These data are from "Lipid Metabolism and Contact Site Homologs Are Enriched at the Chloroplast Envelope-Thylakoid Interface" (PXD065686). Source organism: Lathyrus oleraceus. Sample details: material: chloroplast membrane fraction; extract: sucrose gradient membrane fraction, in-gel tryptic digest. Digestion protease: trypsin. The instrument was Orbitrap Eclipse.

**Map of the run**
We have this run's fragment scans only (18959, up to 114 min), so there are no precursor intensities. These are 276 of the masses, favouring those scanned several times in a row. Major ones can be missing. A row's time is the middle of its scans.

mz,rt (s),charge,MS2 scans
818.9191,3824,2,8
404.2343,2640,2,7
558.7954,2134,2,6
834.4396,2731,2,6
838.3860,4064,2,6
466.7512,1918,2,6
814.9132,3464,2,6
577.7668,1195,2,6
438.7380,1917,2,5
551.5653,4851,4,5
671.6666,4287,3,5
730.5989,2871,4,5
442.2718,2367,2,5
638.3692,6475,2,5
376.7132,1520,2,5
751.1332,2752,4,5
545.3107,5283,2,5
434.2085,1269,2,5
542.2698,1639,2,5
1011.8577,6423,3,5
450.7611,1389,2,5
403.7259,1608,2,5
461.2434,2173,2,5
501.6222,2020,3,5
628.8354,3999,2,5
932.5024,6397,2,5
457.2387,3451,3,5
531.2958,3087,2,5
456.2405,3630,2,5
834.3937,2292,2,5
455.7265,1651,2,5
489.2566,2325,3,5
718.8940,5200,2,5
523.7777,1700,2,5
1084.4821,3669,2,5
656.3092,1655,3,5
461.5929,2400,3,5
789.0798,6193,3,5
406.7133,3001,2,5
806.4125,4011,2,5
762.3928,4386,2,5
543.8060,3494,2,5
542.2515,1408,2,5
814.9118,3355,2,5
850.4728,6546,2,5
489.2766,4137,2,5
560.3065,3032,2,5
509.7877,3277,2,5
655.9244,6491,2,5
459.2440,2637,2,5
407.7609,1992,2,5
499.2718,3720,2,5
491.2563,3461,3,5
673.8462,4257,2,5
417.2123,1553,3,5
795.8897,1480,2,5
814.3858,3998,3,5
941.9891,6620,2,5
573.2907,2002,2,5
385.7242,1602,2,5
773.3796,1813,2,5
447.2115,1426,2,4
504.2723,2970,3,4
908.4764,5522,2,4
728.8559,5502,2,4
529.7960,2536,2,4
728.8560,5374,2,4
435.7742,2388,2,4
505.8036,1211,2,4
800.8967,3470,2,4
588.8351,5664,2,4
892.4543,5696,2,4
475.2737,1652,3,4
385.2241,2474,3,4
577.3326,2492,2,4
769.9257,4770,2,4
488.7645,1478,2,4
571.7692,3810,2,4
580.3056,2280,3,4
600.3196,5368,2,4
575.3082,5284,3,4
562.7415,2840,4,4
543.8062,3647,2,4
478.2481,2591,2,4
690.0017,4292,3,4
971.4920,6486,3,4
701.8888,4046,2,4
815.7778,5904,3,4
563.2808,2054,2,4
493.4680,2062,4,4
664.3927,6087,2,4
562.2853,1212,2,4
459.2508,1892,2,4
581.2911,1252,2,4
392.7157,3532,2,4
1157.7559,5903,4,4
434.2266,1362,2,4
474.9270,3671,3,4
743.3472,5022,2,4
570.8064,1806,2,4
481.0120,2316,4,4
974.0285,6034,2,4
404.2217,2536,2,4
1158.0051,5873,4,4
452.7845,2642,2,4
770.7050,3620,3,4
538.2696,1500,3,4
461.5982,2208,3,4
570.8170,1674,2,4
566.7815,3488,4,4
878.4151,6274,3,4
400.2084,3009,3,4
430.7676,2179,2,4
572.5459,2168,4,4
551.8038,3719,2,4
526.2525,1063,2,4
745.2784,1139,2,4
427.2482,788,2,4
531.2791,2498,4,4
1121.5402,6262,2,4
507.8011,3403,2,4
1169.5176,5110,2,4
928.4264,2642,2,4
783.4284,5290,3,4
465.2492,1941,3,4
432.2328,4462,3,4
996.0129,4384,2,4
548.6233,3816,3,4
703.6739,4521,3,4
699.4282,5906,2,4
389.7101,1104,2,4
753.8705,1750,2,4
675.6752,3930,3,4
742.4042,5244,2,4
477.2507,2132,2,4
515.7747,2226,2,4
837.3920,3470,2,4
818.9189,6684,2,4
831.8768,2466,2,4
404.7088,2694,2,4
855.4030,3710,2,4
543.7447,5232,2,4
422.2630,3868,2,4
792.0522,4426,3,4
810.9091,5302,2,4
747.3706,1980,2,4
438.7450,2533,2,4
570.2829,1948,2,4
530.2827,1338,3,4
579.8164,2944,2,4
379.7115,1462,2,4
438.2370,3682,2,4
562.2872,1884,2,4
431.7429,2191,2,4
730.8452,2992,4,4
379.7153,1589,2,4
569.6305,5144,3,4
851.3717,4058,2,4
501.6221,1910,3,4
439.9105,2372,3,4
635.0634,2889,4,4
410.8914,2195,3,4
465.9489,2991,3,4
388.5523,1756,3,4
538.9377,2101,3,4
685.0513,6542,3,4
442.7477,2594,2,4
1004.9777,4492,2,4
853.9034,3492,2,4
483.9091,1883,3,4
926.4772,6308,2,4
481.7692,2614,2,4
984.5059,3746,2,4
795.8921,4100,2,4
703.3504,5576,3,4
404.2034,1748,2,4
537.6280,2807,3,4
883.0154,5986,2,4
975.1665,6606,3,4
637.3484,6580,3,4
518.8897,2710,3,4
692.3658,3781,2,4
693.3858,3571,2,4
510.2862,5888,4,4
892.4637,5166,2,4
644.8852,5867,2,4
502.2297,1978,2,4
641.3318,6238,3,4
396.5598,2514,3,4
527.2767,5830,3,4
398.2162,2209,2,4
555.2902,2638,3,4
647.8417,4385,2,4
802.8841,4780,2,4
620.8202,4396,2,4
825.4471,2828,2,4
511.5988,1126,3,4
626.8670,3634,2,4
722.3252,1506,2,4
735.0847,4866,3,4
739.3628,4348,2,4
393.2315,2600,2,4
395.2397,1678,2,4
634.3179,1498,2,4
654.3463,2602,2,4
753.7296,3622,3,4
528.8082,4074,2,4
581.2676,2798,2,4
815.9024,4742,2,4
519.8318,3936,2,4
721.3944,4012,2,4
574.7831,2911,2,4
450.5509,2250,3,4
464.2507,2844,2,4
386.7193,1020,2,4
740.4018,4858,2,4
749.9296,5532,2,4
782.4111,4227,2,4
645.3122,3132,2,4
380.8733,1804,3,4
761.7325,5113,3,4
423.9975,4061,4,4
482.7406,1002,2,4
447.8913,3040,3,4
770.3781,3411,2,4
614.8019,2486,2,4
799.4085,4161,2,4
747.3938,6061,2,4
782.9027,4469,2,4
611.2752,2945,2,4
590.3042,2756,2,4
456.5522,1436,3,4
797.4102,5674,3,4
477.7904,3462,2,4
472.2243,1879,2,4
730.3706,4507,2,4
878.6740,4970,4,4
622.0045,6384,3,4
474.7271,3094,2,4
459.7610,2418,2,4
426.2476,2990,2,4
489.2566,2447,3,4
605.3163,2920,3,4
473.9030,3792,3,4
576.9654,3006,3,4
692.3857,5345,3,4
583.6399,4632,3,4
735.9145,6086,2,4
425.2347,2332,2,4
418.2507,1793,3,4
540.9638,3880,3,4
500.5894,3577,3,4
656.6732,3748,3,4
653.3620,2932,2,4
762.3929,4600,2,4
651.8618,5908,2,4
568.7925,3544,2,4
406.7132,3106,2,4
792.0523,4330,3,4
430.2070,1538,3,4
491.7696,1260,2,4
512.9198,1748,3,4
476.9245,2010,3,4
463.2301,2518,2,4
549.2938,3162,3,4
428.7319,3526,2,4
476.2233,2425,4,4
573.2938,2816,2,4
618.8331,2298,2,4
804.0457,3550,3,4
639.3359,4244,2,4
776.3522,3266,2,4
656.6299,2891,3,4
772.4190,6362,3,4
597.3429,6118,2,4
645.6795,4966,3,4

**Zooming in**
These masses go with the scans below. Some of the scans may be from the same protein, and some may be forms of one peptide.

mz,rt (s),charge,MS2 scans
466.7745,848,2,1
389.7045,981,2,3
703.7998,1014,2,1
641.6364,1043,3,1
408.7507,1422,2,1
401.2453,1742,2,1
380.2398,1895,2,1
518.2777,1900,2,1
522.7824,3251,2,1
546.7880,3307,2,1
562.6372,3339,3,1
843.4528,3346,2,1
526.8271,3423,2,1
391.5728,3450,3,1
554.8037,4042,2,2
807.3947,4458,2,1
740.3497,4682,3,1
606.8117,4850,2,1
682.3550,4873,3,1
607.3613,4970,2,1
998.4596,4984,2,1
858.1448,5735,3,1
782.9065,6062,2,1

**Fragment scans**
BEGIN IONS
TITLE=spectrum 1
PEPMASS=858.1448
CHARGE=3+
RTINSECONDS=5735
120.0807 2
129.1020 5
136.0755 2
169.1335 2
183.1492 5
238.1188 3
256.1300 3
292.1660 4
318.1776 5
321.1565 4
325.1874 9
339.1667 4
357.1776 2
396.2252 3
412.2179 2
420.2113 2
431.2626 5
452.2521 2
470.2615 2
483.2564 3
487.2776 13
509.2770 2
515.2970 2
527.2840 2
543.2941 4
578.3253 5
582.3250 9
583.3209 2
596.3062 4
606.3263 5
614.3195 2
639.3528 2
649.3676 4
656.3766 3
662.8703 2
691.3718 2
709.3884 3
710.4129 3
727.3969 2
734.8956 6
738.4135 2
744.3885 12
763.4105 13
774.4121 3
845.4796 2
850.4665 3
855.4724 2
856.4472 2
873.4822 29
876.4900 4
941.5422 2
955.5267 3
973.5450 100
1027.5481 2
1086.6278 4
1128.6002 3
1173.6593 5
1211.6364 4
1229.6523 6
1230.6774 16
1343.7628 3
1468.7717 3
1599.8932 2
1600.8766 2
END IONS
First choice: YKPVQSAVPGTTLGSIPINAFLGGGK, probability 99%
Identified fragments:
- 318.1776: y4
- 431.2626: y5
- 578.3253: y6
- 649.3676: y7
- 325.1874: y7²⁺
- 763.4105: y8
- 876.4900: y9
- 973.5450: y10
- 487.2776: y10²⁺
- 1086.6278: y11
- 1173.6593: y12
- 1230.6774: y13
- 1343.7628: y14
- 850.4665: y18²⁺
- 292.1660: b2
- 774.4121: b7
- 873.4822: b8
- 1027.5481: b10
- 1128.6002: b11
- 1229.6523: b12
- 1599.8932: b16
- 129.1020: y1-H2O
- 855.4724: b8-H2O
- 856.4472: b8-NH3
- 1211.6364: b12-H2O
- 606.3263: b12-H2O²⁺
- 662.8703: b13-H2O²⁺
- 691.3718: b14-H2O²⁺
- 1468.7717: b15-H2O
- 734.8956: b15-H2O²⁺
- 238.1188: PGT-H2O internal
- 256.1300: PGT internal
- 357.1776: PGTT internal
- 396.2252: PINA internal
- 412.2179: PVQS internal
- 470.2615: PGTTL internal
- 483.2564: PVQSA internal
- 527.2840: PGTTLG internal
- 543.2941: PINAF internal
- 582.3250: PVQSAV internal
- 656.3766: PINAFL internal
- 120.0807: Imm-F
- 136.0755: Imm-Y

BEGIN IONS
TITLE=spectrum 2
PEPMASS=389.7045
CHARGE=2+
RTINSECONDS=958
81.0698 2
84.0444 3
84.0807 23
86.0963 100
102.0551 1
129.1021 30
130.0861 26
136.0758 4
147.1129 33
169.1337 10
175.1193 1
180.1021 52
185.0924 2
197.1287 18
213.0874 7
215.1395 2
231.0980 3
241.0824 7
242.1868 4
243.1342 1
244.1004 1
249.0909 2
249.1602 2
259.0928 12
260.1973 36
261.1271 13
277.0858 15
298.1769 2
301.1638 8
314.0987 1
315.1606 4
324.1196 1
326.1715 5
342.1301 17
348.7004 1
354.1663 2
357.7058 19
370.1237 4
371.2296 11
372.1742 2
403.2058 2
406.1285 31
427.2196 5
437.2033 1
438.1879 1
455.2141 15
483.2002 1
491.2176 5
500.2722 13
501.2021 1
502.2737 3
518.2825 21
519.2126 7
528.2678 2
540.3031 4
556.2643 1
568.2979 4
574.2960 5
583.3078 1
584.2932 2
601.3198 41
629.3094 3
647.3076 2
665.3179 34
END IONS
First choice: unidentified

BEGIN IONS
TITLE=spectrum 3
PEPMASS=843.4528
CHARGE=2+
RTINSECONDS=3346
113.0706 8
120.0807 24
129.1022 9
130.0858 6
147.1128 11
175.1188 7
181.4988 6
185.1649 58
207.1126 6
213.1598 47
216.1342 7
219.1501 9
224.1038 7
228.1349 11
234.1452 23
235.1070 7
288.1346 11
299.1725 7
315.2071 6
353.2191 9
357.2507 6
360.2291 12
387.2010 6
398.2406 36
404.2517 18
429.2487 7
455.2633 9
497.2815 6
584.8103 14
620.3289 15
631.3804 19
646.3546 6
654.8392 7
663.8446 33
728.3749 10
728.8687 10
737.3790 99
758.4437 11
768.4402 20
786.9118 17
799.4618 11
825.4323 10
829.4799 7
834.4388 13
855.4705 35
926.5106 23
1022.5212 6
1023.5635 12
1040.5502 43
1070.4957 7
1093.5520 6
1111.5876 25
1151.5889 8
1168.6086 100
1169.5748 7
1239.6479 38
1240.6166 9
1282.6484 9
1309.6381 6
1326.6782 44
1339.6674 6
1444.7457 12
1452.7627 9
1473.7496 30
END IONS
First choice: IVFSAGANASHNLGLSK, probability 99%
Identified fragments:
- 147.1128: y1
- 234.1452: y2
- 404.2517: y4
- 631.3804: y6
- 768.4402: y7
- 855.4705: y8
- 926.5106: y9
- 1040.5502: y10
- 1111.5876: y11
- 1168.6086: y12
- 584.8103: y12²⁺
- 1239.6479: y13
- 620.3289: y13²⁺
- 1326.6782: y14
- 663.8446: y14²⁺
- 1473.7496: y15
- 737.3790: y15²⁺
- 786.9118: y16²⁺
- 213.1598: b2
- 360.2291: b3
- 646.3546: b7
- 1169.5748: b12
- 1282.6484: b13
- 1339.6674: b14
- 1452.7627: b15
- 129.1022: y1-H2O
- 130.0858: y1-NH3
- 216.1342: y2-H2O
- 1151.5889: y12-NH3
- 654.8392: y14-H2O²⁺
- 728.3749: y15-H2O²⁺
- 728.8687: y15-NH3²⁺
- 429.2487: b4-H2O
- 185.1649: a2
- 207.1126: FS-CO internal
- 228.1349: NL internal
- 235.1070: FS internal
- 398.2406: NLGL internal
- 120.0807: Imm-F

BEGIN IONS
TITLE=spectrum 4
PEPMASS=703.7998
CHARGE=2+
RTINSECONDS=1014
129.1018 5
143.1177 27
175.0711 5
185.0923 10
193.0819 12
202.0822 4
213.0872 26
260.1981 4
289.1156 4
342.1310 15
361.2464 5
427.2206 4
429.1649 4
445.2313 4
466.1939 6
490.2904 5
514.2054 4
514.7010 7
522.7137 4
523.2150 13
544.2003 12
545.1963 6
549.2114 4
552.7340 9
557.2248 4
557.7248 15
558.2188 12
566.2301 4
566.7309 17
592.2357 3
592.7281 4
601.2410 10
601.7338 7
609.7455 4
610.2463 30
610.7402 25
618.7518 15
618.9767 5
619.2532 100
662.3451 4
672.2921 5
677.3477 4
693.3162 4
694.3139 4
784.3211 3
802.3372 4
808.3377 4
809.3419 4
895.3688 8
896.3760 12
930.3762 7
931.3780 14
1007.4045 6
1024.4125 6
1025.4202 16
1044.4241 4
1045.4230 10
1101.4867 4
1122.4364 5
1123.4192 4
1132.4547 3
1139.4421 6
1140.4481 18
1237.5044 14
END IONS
First choice: GLPDESDKEENSS, probability 90%
Identified fragments:
- 193.0819: y2
- 693.3162: y6
- 808.3377: y7
- 895.3688: y8
- 1024.4125: y9
- 1139.4421: y10
- 618.7518: y11²⁺
- 175.0711: y2-H2O
- 289.1156: y3-H2O
- 609.7455: y11-H2O²⁺
- 143.1177: a2

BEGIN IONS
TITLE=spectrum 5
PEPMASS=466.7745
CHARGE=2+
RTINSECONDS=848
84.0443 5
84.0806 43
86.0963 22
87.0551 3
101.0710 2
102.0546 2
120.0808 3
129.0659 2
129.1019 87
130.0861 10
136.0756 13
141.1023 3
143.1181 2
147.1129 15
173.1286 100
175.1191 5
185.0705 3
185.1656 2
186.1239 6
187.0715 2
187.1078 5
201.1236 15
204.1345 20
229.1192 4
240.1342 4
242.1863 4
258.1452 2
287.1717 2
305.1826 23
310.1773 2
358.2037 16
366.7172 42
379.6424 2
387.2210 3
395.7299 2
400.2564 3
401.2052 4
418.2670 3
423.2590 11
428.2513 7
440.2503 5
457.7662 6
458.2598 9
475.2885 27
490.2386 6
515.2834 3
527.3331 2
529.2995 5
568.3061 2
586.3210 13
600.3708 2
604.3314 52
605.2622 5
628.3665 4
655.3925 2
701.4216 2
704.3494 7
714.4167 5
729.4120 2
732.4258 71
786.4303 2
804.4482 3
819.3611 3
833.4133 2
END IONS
First choice: SLKEGITGK, probability 99%
Identified fragments:
- 147.1129: y1
- 204.1345: y2
- 305.1826: y3
- 418.2670: y4
- 475.2885: y5
- 604.3314: y6
- 732.4258: y7
- 366.7172: y7²⁺
- 423.2590: y8²⁺
- 201.1236: b2
- 458.2598: b4
- 515.2834: b5
- 258.1452: b5²⁺
- 628.3665: b6
- 729.4120: b7
- 786.4303: b8
- 129.1019: y1-H2O
- 130.0861: y1-NH3
- 186.1239: y2-H2O
- 187.1078: y2-NH3
- 287.1717: y3-H2O
- 400.2564: y4-H2O
- 586.3210: y6-H2O
- 714.4167: y7-H2O
- 358.2037: y7-NH3²⁺
- 440.2503: b4-H2O
- 173.1286: a2
- 600.3708: a6
- 701.4216: a7
- 457.7662: precursor-H2O²⁺
- 187.0715: EG internal
- 242.1863: LK internal
- 401.2052: EGIT internal
- 428.2513: LKEG internal
- 84.0443: Imm-E-H2O
- 84.0806: Imm-K-NH3
- 86.0963: Imm-L/I
- 102.0546: Imm-E

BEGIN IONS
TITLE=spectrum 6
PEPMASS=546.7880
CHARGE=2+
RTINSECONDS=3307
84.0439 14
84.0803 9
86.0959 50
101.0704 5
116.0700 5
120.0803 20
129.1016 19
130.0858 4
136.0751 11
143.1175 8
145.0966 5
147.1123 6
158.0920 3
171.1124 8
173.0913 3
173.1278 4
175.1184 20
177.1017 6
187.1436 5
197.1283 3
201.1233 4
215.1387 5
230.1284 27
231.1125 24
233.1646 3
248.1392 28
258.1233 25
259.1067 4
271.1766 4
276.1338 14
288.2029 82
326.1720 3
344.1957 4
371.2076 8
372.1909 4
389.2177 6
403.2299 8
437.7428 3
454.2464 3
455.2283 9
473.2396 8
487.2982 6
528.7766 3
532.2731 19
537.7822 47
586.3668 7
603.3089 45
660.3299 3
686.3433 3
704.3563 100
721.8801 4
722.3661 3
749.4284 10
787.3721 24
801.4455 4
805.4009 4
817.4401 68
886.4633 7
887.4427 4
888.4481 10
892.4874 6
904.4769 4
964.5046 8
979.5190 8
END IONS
First choice: QFITAEDLR, probability 99%
Identified fragments:
- 175.1184: y1
- 288.2029: y2
- 403.2299: y3
- 532.2731: y4
- 603.3089: y5
- 704.3563: y6
- 817.4401: y7
- 964.5046: y8
- 276.1338: b2
- 389.2177: b3
- 158.0920: y1-NH3
- 271.1766: y2-NH3
- 686.3433: y6-H2O
- 258.1233: b2-H2O
- 259.1067: b2-NH3
- 371.2076: b3-H2O
- 372.1909: b3-NH3
- 473.2396: b4-NH3
- 101.0704: a1
- 248.1392: a2
- 537.7822: precursor-H2O²⁺
- 145.0966: TA-CO internal
- 173.0913: TA internal
- 187.1436: IT-CO internal
- 197.1283: IT-H2O internal
- 215.1387: IT internal
- 84.0439: Imm-E-H2O
- 86.0959: Imm-L/I
- 120.0803: Imm-F

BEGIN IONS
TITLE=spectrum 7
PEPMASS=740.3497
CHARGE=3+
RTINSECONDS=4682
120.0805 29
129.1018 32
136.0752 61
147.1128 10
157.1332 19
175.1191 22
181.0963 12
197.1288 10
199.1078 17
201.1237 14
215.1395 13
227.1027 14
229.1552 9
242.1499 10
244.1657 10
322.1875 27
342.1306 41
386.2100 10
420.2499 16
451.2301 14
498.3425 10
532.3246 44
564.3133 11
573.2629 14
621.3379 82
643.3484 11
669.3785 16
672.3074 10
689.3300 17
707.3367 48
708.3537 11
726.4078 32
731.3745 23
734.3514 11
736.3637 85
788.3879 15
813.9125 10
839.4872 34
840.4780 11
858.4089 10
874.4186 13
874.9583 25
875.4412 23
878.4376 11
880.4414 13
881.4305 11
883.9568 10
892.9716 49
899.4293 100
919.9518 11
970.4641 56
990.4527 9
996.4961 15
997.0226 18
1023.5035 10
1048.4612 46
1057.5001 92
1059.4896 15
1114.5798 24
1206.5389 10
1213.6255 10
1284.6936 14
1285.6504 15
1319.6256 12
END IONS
First choice: no reliable match
Part of the spectrum fits: TKNFSEPEDLSAYDGLEFR (3+, m/z 740.02): y1 175.1191, y2 322.1875, y3 451.2301, y4 564.3133, y5 621.3379, b6 707.3367, y6 736.3637, y7 899.4293, y8 970.4641, b9 1048.4612, y9 1057.5001

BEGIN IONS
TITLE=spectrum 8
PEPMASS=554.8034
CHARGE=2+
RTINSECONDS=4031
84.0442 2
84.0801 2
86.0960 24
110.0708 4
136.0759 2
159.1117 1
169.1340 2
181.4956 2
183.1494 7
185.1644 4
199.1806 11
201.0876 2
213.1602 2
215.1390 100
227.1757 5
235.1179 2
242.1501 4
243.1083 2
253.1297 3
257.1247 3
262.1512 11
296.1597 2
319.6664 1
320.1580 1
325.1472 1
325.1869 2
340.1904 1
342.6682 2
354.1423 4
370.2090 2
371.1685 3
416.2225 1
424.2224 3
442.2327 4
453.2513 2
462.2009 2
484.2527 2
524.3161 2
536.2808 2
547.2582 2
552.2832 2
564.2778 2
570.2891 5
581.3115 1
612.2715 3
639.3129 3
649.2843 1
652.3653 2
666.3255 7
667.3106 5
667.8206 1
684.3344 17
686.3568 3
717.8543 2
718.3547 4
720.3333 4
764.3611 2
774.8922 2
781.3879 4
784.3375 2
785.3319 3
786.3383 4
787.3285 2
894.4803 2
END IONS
First choice: EALQQNPIPV, probability 99%
Identified fragments:
- 215.1390: y2
- 201.0876: b2
- 442.2327: b4
- 570.2891: b5
- 684.3344: b6
- 781.3879: b7
- 894.4803: b8
- 296.1597: b3-H2O
- 424.2224: b4-H2O
- 552.2832: b5-H2O
- 666.3255: b6-H2O
- 667.3106: b6-NH3
- 764.3611: b7-NH3
- 242.1501: LQ internal
- 243.1083: QN internal
- 257.1247: QQ internal
- 325.1869: NPI internal
- 370.2090: LQQ internal
- 371.1685: QQN internal
- 453.2513: QNPI internal
- 484.2527: LQQN internal
- 84.0442: Imm-E-H2O
- 86.0960: Imm-L/I

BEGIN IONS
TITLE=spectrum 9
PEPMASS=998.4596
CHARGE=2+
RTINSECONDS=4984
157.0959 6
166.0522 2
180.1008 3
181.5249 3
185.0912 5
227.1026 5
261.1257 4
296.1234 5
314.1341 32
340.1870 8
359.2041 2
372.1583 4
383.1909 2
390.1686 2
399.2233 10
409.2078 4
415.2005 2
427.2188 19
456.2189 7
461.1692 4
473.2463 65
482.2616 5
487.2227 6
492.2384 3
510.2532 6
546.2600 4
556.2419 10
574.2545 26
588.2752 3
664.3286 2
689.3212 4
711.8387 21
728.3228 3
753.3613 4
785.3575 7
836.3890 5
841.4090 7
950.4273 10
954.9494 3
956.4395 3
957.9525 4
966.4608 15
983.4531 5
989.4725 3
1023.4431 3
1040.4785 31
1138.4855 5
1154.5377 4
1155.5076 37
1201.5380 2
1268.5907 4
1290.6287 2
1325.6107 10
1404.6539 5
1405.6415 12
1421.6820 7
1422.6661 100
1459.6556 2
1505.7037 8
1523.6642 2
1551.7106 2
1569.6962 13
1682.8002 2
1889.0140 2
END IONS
First choice: SPEIM(+15.99)PGIN(+0.98)GFFTDPSRN, probability 99%
Identified fragments:
- 473.2463: y4
- 588.2752: y5
- 689.3212: y6
- 836.3890: y7
- 983.4531: y8
- 1040.4785: y9
- 1155.5076: y10
- 1268.5907: y11
- 1325.6107: y12
- 1422.6661: y13
- 711.8387: y13²⁺
- 1569.6962: y14
- 785.3575: y14²⁺
- 1682.8002: y15
- 954.9494: y17²⁺
- 185.0912: b2
- 314.1341: b3
- 427.2188: b4
- 574.2545: b5
- 728.3228: b7
- 841.4090: b8
- 956.4395: b9
- 1523.6642: b14
- 456.2189: y4-NH3
- 1023.4431: y9-NH3
- 1138.4855: y10-NH3
- 1404.6539: y13-H2O
- 1405.6415: y13-NH3
- 1505.7037: y14-CH4SO
- 296.1234: b3-H2O
- 409.2078: b4-H2O
- 510.2532: b5-CH4SO
- 556.2419: b5-H2O
- 664.3286: b7-CH4SO
- 157.0959: a2
- 399.2233: a4
- 546.2600: a5
- 966.4608: precursor-CH4SO²⁺
- 227.1026: PE internal
- 261.1257: IM(+15.99) internal
- 340.1870: PEI internal
- 372.1583: EIM(+15.99)-H2O internal
- 383.1909: PGIN(+0.98) internal
- 390.1686: EIM(+15.99) internal
- 415.2005: IM(+15.99)PG internal
- 487.2227: PEIM(+15.99) internal

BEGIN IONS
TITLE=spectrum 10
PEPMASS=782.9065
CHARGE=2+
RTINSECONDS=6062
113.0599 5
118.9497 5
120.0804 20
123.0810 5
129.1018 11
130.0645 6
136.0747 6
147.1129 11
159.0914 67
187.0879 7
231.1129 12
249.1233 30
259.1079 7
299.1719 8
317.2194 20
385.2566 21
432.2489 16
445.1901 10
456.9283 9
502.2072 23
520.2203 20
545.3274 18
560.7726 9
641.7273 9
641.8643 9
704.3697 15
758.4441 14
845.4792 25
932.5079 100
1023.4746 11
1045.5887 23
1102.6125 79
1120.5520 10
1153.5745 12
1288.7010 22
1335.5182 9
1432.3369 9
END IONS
First choice: EFWGLSSNVLDGLK, probability 99%
Identified fragments:
- 147.1129: y1
- 317.2194: y3
- 432.2489: y4
- 545.3274: y5
- 758.4441: y7
- 845.4792: y8
- 932.5079: y9
- 1045.5887: y10
- 1102.6125: y11
- 1288.7010: y12
- 520.2203: b4
- 129.1018: y1-H2O
- 259.1079: b2-H2O
- 445.1901: b3-H2O
- 502.2072: b4-H2O
- 249.1233: a2
- 120.0804: Imm-F
- 159.0914: Imm-W

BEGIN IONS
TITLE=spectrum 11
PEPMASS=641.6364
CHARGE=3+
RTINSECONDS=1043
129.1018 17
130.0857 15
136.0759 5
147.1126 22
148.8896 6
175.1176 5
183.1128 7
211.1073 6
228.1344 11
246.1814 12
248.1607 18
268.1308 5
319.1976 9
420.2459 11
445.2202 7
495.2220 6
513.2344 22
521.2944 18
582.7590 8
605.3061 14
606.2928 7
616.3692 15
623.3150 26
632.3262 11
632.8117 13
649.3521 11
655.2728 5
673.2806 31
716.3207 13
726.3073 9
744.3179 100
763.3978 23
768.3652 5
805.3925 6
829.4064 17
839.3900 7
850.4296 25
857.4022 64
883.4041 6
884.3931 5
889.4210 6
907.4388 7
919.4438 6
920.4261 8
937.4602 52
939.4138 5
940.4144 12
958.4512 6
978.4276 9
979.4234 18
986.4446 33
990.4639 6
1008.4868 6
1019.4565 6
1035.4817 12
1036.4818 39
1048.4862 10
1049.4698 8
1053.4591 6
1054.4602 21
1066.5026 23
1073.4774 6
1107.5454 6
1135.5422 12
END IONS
First choice: EREEEALESSNQTTATK, probability 99%
Identified fragments:
- 147.1126: y1
- 248.1607: y2
- 319.1976: y3
- 420.2459: y4
- 521.2944: y5
- 649.3521: y6
- 763.3978: y7
- 850.4296: y8
- 937.4602: y9
- 1066.5026: y10
- 673.2806: b5
- 744.3179: b6
- 857.4022: b7
- 986.4446: b8
- 1073.4774: b9
- 129.1018: y1-H2O
- 130.0857: y1-NH3
- 632.3262: y6-NH3
- 919.4438: y9-H2O
- 920.4261: y9-NH3
- 1048.4862: y10-H2O
- 1049.4698: y10-NH3
- 655.2728: b5-H2O
- 726.3073: b6-H2O
- 839.3900: b7-H2O
- 716.3207: a6
- 829.4064: a7
- 958.4512: a8

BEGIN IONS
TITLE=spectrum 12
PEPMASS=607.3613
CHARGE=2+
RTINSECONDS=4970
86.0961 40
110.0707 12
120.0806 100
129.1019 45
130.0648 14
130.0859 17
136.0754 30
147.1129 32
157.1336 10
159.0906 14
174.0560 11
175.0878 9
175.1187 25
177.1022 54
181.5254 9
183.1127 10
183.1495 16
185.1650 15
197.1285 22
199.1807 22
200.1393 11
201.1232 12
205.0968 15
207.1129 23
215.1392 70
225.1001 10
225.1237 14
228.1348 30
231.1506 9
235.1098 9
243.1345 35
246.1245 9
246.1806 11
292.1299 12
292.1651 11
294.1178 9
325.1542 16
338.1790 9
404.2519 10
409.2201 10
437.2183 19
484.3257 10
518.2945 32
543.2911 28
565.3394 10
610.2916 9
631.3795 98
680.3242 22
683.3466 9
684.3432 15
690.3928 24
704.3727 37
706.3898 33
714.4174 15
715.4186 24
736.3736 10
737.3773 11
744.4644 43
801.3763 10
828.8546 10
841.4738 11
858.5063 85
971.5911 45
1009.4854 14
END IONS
First choice: ELLNILNSAVK, probability 99%
Identified fragments:
- 147.1129: y1
- 246.1806: y2
- 404.2519: y4
- 518.2945: y5
- 631.3795: y6
- 744.4644: y7
- 858.5063: y8
- 971.5911: y9
- 243.1345: b2
- 129.1019: y1-H2O
- 130.0859: y1-NH3
- 841.4738: y8-NH3
- 225.1237: b2-H2O
- 565.3394: b5-H2O
- 215.1392: a2
- 86.0961: Imm-L/I

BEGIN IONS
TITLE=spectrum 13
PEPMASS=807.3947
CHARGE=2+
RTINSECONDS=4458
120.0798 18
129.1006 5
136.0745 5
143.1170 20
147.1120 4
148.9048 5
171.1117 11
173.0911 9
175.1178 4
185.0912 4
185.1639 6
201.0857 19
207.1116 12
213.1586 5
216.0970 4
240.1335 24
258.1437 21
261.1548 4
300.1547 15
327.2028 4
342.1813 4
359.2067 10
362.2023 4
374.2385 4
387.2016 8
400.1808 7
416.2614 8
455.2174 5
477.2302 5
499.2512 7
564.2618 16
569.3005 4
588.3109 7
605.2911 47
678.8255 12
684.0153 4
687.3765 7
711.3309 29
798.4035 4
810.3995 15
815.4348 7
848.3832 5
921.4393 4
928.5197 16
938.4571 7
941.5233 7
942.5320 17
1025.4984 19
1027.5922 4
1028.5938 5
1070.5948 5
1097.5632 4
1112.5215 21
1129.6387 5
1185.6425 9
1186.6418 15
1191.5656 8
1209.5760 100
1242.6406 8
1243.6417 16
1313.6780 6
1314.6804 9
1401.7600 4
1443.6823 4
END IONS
First choice: GLSFPSSQVFSDNTK, probability 99%
Identified fragments:
- 147.1120: y1
- 362.2023: y3
- 477.2302: y4
- 564.2618: y5
- 711.3309: y6
- 810.3995: y7
- 938.4571: y8
- 1025.4984: y9
- 1112.5215: y10
- 1209.5760: y11
- 605.2911: y11²⁺
- 678.8255: y12²⁺
- 1443.6823: y13
- 171.1117: b2
- 258.1437: b3
- 129.1006: y1-H2O
- 921.4393: y8-NH3
- 1191.5656: y11-H2O
- 240.1335: b3-H2O
- 387.2016: b4-H2O
- 143.1170: a2
- 185.0912: PS internal
- 216.0970: SQ internal
- 400.1808: PSSQ internal
- 499.2512: PSSQV internal
- 120.0798: Imm-F

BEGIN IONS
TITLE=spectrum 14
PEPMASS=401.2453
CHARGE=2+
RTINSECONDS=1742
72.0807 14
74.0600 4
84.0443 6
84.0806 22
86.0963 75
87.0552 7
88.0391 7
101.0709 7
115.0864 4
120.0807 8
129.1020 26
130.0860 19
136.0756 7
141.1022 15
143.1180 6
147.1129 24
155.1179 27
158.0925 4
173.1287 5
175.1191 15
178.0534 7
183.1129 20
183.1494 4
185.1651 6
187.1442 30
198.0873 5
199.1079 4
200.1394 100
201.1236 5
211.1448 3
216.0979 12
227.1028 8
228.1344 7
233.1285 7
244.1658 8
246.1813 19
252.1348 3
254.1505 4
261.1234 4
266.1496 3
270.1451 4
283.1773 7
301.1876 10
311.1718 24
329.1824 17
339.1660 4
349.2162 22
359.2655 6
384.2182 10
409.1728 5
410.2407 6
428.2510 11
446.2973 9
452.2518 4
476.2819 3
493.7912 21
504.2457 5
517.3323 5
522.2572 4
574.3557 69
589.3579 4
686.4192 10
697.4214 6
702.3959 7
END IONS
First choice: NIGASLVK, probability 99%
Identified fragments:
- 147.1129: y1
- 246.1813: y2
- 359.2655: y3
- 446.2973: y4
- 517.3323: y5
- 574.3557: y6
- 228.1344: b2
- 129.1020: y1-H2O
- 130.0860: y1-NH3
- 339.1660: b4-NH3
- 87.0552: a1
- 200.1394: a2
- 173.1287: SL-CO internal
- 183.1129: SL-H2O internal
- 198.0873: GAS-H2O internal
- 201.1236: SL internal
- 216.0979: GAS internal
- 329.1824: IGAS internal
- 72.0807: Imm-V
- 84.0806: Imm-K-NH3
- 86.0963: Imm-L/I

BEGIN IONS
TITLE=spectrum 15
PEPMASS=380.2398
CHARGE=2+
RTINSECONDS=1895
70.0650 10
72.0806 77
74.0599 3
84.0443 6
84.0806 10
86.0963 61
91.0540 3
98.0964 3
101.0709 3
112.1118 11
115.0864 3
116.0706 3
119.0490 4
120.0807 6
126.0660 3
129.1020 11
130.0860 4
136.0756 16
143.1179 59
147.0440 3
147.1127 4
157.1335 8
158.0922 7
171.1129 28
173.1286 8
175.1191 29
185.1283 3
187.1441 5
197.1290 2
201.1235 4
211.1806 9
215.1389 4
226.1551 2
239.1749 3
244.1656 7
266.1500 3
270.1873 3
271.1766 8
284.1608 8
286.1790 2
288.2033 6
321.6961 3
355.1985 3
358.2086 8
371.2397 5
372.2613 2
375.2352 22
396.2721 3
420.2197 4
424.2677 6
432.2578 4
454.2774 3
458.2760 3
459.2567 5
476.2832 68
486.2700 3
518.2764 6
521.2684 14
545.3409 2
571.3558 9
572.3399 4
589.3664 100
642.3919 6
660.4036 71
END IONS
First choice: VALTSIR, probability 99%
Identified fragments:
- 175.1191: y1
- 288.2033: y2
- 375.2352: y3
- 476.2832: y4
- 589.3664: y5
- 660.4036: y6
- 171.1129: b2
- 158.0922: y1-NH3
- 271.1766: y2-NH3
- 358.2086: y3-NH3
- 458.2760: y4-H2O
- 459.2567: y4-NH3
- 571.3558: y5-H2O
- 572.3399: y5-NH3
- 286.1790: y5-H2O²⁺
- 642.3919: y6-H2O
- 143.1179: a2
- 157.1335: AL-CO internal
- 173.1286: SI-CO internal
- 185.1283: AL internal
- 187.1441: LT-CO internal
- 197.1290: LT-H2O internal
- 201.1235: SI internal
- 215.1389: LT internal
- 72.0806: Imm-V
- 74.0599: Imm-T
- 86.0963: Imm-L/I

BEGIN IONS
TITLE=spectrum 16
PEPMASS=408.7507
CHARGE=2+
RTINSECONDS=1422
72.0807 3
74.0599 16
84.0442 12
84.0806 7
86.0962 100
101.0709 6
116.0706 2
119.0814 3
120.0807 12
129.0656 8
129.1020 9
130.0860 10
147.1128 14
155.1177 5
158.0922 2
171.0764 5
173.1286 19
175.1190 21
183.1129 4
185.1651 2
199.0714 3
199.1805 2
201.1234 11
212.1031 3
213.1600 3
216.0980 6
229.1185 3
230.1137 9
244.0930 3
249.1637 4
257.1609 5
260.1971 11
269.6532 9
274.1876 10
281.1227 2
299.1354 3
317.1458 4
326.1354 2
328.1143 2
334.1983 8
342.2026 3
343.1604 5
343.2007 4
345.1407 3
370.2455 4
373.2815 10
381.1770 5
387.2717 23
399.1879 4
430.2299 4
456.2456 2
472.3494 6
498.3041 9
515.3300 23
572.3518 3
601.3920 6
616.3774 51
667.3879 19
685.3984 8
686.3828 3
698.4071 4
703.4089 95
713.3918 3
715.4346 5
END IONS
First choice: LSTQVIR, probability 95%
Identified fragments:
- 175.1190: y1
- 387.2717: y3
- 515.3300: y4
- 616.3774: y5
- 703.4089: y6
- 201.1234: b2
- 430.2299: b4
- 158.0922: y1-NH3
- 370.2455: y3-NH3
- 498.3041: y4-NH3
- 685.3984: y6-H2O
- 686.3828: y6-NH3
- 343.2007: y6-H2O²⁺
- 183.1129: b2-H2O
- 173.1286: a2
- 185.1651: VI-CO internal
- 212.1031: TQ-H2O internal
- 213.1600: VI internal
- 230.1137: TQ internal
- 299.1354: STQ-H2O internal
- 317.1458: STQ internal
- 72.0807: Imm-V
- 74.0599: Imm-T
- 84.0442: Imm-Q-NH3
- 86.0962: Imm-L/I
- 101.0709: Imm-Q
Further peaks fit a co-eluting peptide: TNEVLLK (2+, m/z 408.74): y1 147.1128, b2 216.0980, y2 260.1971, b3 345.1407, y3 373.2815, y4 472.3494, y5 601.3920, y6 715.4346

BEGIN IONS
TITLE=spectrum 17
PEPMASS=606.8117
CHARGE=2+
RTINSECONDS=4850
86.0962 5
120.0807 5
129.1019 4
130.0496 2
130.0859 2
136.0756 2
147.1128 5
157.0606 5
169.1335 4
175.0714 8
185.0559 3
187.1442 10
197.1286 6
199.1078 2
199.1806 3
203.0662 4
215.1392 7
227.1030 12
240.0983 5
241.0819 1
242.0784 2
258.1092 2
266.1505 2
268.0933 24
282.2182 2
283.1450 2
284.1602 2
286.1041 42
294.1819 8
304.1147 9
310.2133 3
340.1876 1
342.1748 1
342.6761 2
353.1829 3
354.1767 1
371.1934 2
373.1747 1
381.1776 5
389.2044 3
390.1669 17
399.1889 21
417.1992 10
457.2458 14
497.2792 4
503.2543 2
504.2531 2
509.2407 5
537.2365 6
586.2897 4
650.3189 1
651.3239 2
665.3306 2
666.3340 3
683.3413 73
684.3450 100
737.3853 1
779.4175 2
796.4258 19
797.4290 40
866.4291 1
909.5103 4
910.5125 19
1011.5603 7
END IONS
First choice: DSTLIPEYFK, probability 99%
Identified fragments:
- 147.1128: y1
- 294.1819: y2
- 457.2458: y3
- 586.2897: y4
- 683.3413: y5
- 342.1748: y5²⁺
- 796.4258: y6
- 909.5103: y7
- 203.0662: b2
- 304.1147: b3
- 417.1992: b4
- 129.1019: y1-H2O
- 130.0859: y1-NH3
- 665.3306: y5-H2O
- 185.0559: b2-H2O
- 286.1041: b3-H2O
- 399.1889: b4-H2O
- 175.0714: a2
- 389.2044: a4
- 187.1442: TL-CO internal
- 197.1286: TL-H2O internal
- 199.1078: PE-CO internal
- 215.1392: TL internal
- 227.1030: PE internal
- 340.1876: IPE internal
- 390.1669: PEY internal
- 503.2543: IPEY internal
- 537.2365: PEYF internal
- 86.0962: Imm-L/I
- 120.0807: Imm-F
- 136.0756: Imm-Y

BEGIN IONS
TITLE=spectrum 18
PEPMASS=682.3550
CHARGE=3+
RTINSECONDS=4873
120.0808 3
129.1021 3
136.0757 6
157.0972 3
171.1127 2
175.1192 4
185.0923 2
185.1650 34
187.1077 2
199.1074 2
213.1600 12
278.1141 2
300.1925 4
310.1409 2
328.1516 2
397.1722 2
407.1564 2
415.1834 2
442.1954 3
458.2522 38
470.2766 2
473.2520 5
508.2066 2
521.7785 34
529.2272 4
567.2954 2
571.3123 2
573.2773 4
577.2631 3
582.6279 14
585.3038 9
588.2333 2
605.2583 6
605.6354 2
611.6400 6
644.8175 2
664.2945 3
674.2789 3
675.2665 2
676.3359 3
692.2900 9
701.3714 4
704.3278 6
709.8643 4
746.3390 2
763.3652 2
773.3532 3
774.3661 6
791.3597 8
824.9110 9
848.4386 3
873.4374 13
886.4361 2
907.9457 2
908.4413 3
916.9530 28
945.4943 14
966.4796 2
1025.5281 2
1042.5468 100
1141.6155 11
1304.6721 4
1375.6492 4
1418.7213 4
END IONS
First choice: LVSPTENYVPPFKDPWR, probability 99%
Identified fragments:
- 175.1192: y1
- 458.2522: y3
- 573.2773: y4
- 701.3714: y5
- 848.4386: y6
- 945.4943: y7
- 473.2520: y7²⁺
- 1042.5468: y8
- 521.7785: y8²⁺
- 1141.6155: y9
- 571.3123: y9²⁺
- 1304.6721: y10
- 1418.7213: y11
- 709.8643: y11²⁺
- 824.9110: y13²⁺
- 873.4374: y14²⁺
- 582.6279: y14³⁺
- 916.9530: y15²⁺
- 611.6400: y15³⁺
- 966.4796: y16²⁺
- 213.1600: b2
- 300.1925: b3
- 1025.5281: y8-NH3
- 907.9457: y15-H2O²⁺
- 908.4413: y15-NH3²⁺
- 886.4361: b8-H2O
- 185.1650: a2
- 157.0972: SP-CO internal
- 171.1127: PT-CO internal
- 185.0923: SP internal
- 187.1077: VS internal
- 199.1074: PT internal
- 278.1141: NY internal
- 310.1409: PTE-H2O internal
- 328.1516: PTE internal
- 407.1564: ENY internal
- 415.1834: SPTE internal
- 442.1954: PTEN internal
- 470.2766: PPFK internal
- 508.2066: TENY internal
- 585.3038: PPFKD internal
- 605.2583: PTENY internal
- 704.3278: PTENYV internal
- 120.0808: Imm-F
- 136.0757: Imm-Y

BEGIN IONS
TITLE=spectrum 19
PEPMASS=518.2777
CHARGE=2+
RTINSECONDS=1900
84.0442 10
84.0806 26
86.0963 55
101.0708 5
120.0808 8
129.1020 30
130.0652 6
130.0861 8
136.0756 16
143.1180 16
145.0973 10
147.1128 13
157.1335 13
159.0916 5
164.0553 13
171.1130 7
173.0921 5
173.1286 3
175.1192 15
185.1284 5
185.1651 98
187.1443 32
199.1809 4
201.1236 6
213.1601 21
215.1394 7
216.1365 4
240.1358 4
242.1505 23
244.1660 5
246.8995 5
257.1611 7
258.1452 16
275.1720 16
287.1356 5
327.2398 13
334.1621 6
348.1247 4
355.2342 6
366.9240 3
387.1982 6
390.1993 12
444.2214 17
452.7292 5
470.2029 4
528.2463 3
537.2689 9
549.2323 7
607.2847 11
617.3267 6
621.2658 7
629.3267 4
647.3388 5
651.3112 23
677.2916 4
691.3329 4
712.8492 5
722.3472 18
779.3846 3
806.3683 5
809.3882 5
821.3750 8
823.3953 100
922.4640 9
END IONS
First choice: LVTANFDQK, probability 99%
Identified fragments:
- 147.1128: y1
- 275.1720: y2
- 390.1993: y3
- 537.2689: y4
- 651.3112: y5
- 722.3472: y6
- 823.3953: y7
- 922.4640: y8
- 213.1601: b2
- 129.1020: y1-H2O
- 130.0861: y1-NH3
- 257.1611: y2-H2O
- 258.1452: y2-NH3
- 806.3683: y7-NH3
- 452.7292: y8-H2O²⁺
- 629.3267: b6-NH3
- 185.1651: a2
- 145.0973: TA-CO internal
- 173.0921: TA internal
- 173.1286: VT-CO internal
- 201.1236: VT internal
- 287.1356: TAN internal
- 84.0442: Imm-Q-NH3
- 84.0806: Imm-K-NH3
- 86.0963: Imm-L/I
- 101.0708: Imm-Q
- 120.0808: Imm-F

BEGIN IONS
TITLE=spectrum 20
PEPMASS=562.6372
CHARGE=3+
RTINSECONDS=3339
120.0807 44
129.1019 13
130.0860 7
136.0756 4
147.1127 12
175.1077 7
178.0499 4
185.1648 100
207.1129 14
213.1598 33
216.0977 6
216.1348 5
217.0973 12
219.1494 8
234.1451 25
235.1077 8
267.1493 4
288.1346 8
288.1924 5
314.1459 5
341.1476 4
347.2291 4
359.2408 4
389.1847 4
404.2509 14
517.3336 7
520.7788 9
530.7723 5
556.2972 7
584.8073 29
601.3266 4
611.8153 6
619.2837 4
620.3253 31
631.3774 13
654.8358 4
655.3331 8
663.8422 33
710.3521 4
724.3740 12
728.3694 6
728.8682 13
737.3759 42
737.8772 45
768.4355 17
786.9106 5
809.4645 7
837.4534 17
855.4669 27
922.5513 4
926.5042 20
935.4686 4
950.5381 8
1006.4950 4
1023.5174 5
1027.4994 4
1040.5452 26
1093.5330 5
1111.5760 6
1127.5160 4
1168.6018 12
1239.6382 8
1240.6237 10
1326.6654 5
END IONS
Same neutral mass as scan 3, at another charge and at about the same time. Shared peaks include that scan's y12, y12²⁺, y13, y13²⁺, y14, y14²⁺, y15²⁺ and y16²⁺.
First choice: IVFSAGANASHNLGLSK, probability 99%
Identified fragments:
- 147.1127: y1
- 234.1451: y2
- 347.2291: y3
- 404.2509: y4
- 517.3336: y5
- 631.3774: y6
- 768.4355: y7
- 855.4669: y8
- 926.5042: y9
- 1040.5452: y10
- 520.7788: y10²⁺
- 1111.5760: y11
- 556.2972: y11²⁺
- 1168.6018: y12
- 584.8073: y12²⁺
- 1239.6382: y13
- 620.3253: y13²⁺
- 1326.6654: y14
- 663.8422: y14²⁺
- 737.3759: y15²⁺
- 786.9106: y16²⁺
- 213.1598: b2
- 129.1019: y1-H2O
- 130.0860: y1-NH3
- 216.1348: y2-H2O
- 837.4534: y8-H2O
- 1023.5174: y10-NH3
- 611.8153: y13-NH3²⁺
- 654.8358: y14-H2O²⁺
- 655.3331: y14-NH3²⁺
- 728.3694: y15-H2O²⁺
- 728.8682: y15-NH3²⁺
- 185.1648: a2
- 207.1129: FS-CO internal
- 216.0977: SAG internal
- 217.0973: FS-H2O internal
- 235.1077: FS internal
- 314.1459: AGAN internal
- 120.0807: Imm-F
- 737.8772: y15²⁺ M+1

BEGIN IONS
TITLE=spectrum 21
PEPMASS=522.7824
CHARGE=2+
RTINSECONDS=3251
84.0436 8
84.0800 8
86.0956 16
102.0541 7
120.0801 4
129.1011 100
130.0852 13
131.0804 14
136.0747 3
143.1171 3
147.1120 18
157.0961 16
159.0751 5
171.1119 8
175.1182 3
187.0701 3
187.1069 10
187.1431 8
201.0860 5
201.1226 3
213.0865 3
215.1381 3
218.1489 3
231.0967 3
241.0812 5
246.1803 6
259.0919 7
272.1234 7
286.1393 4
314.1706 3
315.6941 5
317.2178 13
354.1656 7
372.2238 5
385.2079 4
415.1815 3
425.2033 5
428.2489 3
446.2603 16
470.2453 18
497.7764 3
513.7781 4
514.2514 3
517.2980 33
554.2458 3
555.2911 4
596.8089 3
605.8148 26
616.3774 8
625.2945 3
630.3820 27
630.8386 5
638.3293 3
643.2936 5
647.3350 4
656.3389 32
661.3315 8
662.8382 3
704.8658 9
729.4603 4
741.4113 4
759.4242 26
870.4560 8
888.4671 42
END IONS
First choice: GVEELAEAVK, probability 99%
Identified fragments:
- 147.1120: y1
- 246.1803: y2
- 317.2178: y3
- 446.2603: y4
- 517.2980: y5
- 630.3820: y6
- 315.6941: y6²⁺
- 759.4242: y7
- 888.4671: y8
- 157.0961: b2
- 286.1393: b3
- 415.1815: b4
- 130.0852: y1-NH3
- 428.2489: y4-H2O
- 741.4113: y7-H2O
- 870.4560: y8-H2O
- 129.1011: a2
- 513.7781: precursor-H2O²⁺
- 143.1171: AV-CO internal
- 171.1119: AV internal
- 201.0860: AE internal
- 231.0967: EE-CO internal
- 241.0812: EE-H2O internal
- 259.0919: EE internal
- 272.1234: AEA internal
- 314.1706: ELA internal
- 385.2079: LAEA internal
- 84.0436: Imm-E-H2O
- 84.0800: Imm-K-NH3
- 86.0956: Imm-L/I
- 102.0541: Imm-E

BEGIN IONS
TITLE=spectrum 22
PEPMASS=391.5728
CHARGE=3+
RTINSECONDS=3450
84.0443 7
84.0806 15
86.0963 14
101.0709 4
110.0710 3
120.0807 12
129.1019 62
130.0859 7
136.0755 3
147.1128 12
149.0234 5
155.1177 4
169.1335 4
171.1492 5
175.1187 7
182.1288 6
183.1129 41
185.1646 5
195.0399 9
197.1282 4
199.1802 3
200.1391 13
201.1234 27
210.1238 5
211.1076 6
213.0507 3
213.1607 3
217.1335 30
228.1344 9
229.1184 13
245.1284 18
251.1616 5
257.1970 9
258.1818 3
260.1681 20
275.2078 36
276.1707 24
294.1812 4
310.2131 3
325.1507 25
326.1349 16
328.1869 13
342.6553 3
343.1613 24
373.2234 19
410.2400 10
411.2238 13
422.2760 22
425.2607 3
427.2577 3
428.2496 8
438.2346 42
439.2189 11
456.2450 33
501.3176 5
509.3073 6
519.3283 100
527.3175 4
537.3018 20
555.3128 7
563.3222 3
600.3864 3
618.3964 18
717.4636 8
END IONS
First choice: QVDLVVPFKK, probability 99%
Identified fragments:
- 147.1128: y1
- 275.2078: y2
- 422.2760: y3
- 519.3283: y4
- 260.1681: y4²⁺
- 618.3964: y5
- 717.4636: y6
- 228.1344: b2
- 343.1613: b3
- 456.2450: b4
- 555.3128: b5
- 129.1019: y1-H2O
- 130.0859: y1-NH3
- 257.1970: y2-H2O
- 258.1818: y2-NH3
- 501.3176: y4-H2O
- 210.1238: b2-H2O
- 211.1076: b2-NH3
- 325.1507: b3-H2O
- 326.1349: b3-NH3
- 438.2346: b4-H2O
- 439.2189: b4-NH3
- 537.3018: b5-H2O
- 101.0709: a1
- 200.1391: a2
- 428.2496: a4
- 527.3175: a5
- 169.1335: VP-CO internal
- 185.1646: LV-CO internal
- 197.1282: VP internal
- 201.1234: DL-CO internal
- 213.1607: LV internal
- 217.1335: PF-CO internal
- 229.1184: DL internal
- 245.1284: PF internal
- 276.1707: FK internal
- 328.1869: VDL internal
- 373.2234: PFK internal
- 427.2577: VDLV internal
- 84.0443: Imm-Q-NH3
- 84.0806: Imm-K-NH3
- 86.0963: Imm-L/I
- 120.0807: Imm-F

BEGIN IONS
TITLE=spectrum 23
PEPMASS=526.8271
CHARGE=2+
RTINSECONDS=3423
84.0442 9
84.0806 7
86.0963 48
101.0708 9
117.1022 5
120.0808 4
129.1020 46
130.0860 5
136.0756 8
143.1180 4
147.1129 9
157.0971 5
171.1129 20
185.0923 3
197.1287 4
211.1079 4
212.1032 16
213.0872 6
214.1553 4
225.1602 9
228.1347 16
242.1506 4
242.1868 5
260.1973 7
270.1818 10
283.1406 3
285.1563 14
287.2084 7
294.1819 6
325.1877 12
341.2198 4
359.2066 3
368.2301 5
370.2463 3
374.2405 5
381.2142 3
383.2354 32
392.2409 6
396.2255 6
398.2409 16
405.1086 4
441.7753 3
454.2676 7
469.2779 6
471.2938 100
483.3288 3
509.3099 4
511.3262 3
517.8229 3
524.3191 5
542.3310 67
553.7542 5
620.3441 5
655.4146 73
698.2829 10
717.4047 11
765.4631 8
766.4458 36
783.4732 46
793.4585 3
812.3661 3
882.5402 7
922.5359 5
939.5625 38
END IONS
First choice: IGVQLAPNIK, probability 99%
Identified fragments:
- 147.1129: y1
- 260.1973: y2
- 374.2405: y3
- 471.2938: y4
- 542.3310: y5
- 655.4146: y6
- 783.4732: y7
- 392.2409: y7²⁺
- 882.5402: y8
- 441.7753: y8²⁺
- 939.5625: y9
- 171.1129: b2
- 270.1818: b3
- 398.2409: b4
- 511.3262: b5
- 793.4585: b8
- 129.1020: y1-H2O
- 130.0860: y1-NH3
- 454.2676: y4-NH3
- 766.4458: y7-NH3
- 922.5359: y9-NH3
- 381.2142: b4-NH3
- 143.1180: a2
- 242.1868: a3
- 370.2463: a4
- 483.3288: a5
- 765.4631: a8
- 517.8229: precursor-H2O²⁺
- 157.0971: GV internal
- 212.1032: PN internal
- 214.1553: QL-CO internal
- 228.1347: VQ internal
- 242.1506: QL internal
- 283.1406: APN internal
- 285.1563: GVQ internal
- 325.1877: PNI internal
- 341.2198: VQL internal
- 396.2255: LAPN internal
- 84.0442: Imm-Q-NH3
- 84.0806: Imm-K-NH3
- 86.0963: Imm-L/I
- 101.0708: Imm-Q

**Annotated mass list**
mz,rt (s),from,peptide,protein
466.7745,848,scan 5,SLKEGITGK,UOS1 (Q8S4X1)
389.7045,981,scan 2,unknown,-
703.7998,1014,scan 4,GLPDESDKEENSS,rpl22
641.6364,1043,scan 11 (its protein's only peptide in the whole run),EREEEALESSNQTTATK,Cis-prenyltransferase (A0A9D4XXT6) (rests on one peptide)
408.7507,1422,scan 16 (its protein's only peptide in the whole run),LSTQVIR,Magnesium transporter CorA-like family protein (A0A9D4Y747) (rests on one peptide)
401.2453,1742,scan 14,NIGASLVK,"Chaperonin CPN60-2, mitochondrial (A0A9D5ABC0)"
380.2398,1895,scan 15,VALTSIR,Uncharacterized protein (A0A9D5GUX1)
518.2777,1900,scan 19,LVTANFDQK,"Chaperonin CPN60-2, mitochondrial (A0A9D5ABC0)"
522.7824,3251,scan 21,GVEELAEAVK,"Chaperonin CPN60-2, mitochondrial (A0A9D5ABC0)"
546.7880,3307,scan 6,QFITAEDLR,Nitric oxide associated protein 1 (A0A9D5A0N9)
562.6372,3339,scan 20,IVFSAGANASHNLGLSK,rpl22
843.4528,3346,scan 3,IVFSAGANASHNLGLSK,rpl22
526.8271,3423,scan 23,IGVQLAPNIK,PDZ domain-containing protein (A0A9D4VWN6)
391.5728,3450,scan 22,QVDLVVPFKK,Uncharacterized protein (A0A9D5GUX1)
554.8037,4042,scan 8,EALQQNPIPV,UOS1 (Q8S4X1)
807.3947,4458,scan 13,GLSFPSSQVFSDNTK,Nitric oxide associated protein 1 (A0A9D5A0N9)
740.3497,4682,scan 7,unknown,-
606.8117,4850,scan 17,DSTLIPEYFK,UOS1 (Q8S4X1)
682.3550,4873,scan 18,LVSPTENYVPPFKDPWR,PsbP domain-containing protein 5 (A0A9D5AFB2)
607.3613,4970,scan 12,ELLNILNSAVK,"Chaperonin 60 subunit beta 4, chloroplastic (A0A9D4YCD6)"
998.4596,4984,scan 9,SPEIM(+15.99)PGIN(+0.98)GFFTDPSRN,NADH-ubiquinone reductase complex 1 MLRQ subunit (A0A9D4WUG1)
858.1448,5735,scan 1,YKPVQSAVPGTTLGSIPINAFLGGGK,Nitric oxide associated protein 1 (A0A9D5A0N9)
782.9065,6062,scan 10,EFWGLSSNVLDGLK,PDZ domain-containing protein (A0A9D4VWN6)

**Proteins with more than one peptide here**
- Scans 1, 6 and 13: 3 peptides of Nitric oxide associated protein 1 (KIW84_075081, A0A9D5A0N9). These scans cover residues 153-161, 298-323 and 356-370 of its 545 residues.
- Scans 3, 4 and 20: 2 peptides of Large ribosomal subunit protein uL22c (rpl22, P23408). These scans cover residues 133-149 and 192-204 of its 204 residues.
- Scans 5, 8 and 17: 3 peptides of UOS1 (Q8S4X1). These scans cover residues 201-210 and 602-620 of its 620 residues.
- Scans 10 and 23: 2 peptides of PDZ domain-containing protein (KIW84_075429, A0A9D4VWN6). These scans cover residues 294-303 and 322-335 of its 448 residues.
- Scans 14, 19 and 21: 3 peptides of Chaperonin CPN60-2, mitochondrial (KIW84_064624, A0A9D5ABC0). These scans cover residues 50-59, 99-106 and 460-468 of its 579 residues.
- Scans 15 and 22: 2 peptides of Uncharacterized protein (KIW84_011416, A0A9D5GUX1). These scans cover residues 152-161 and 274-280 of its 332 residues.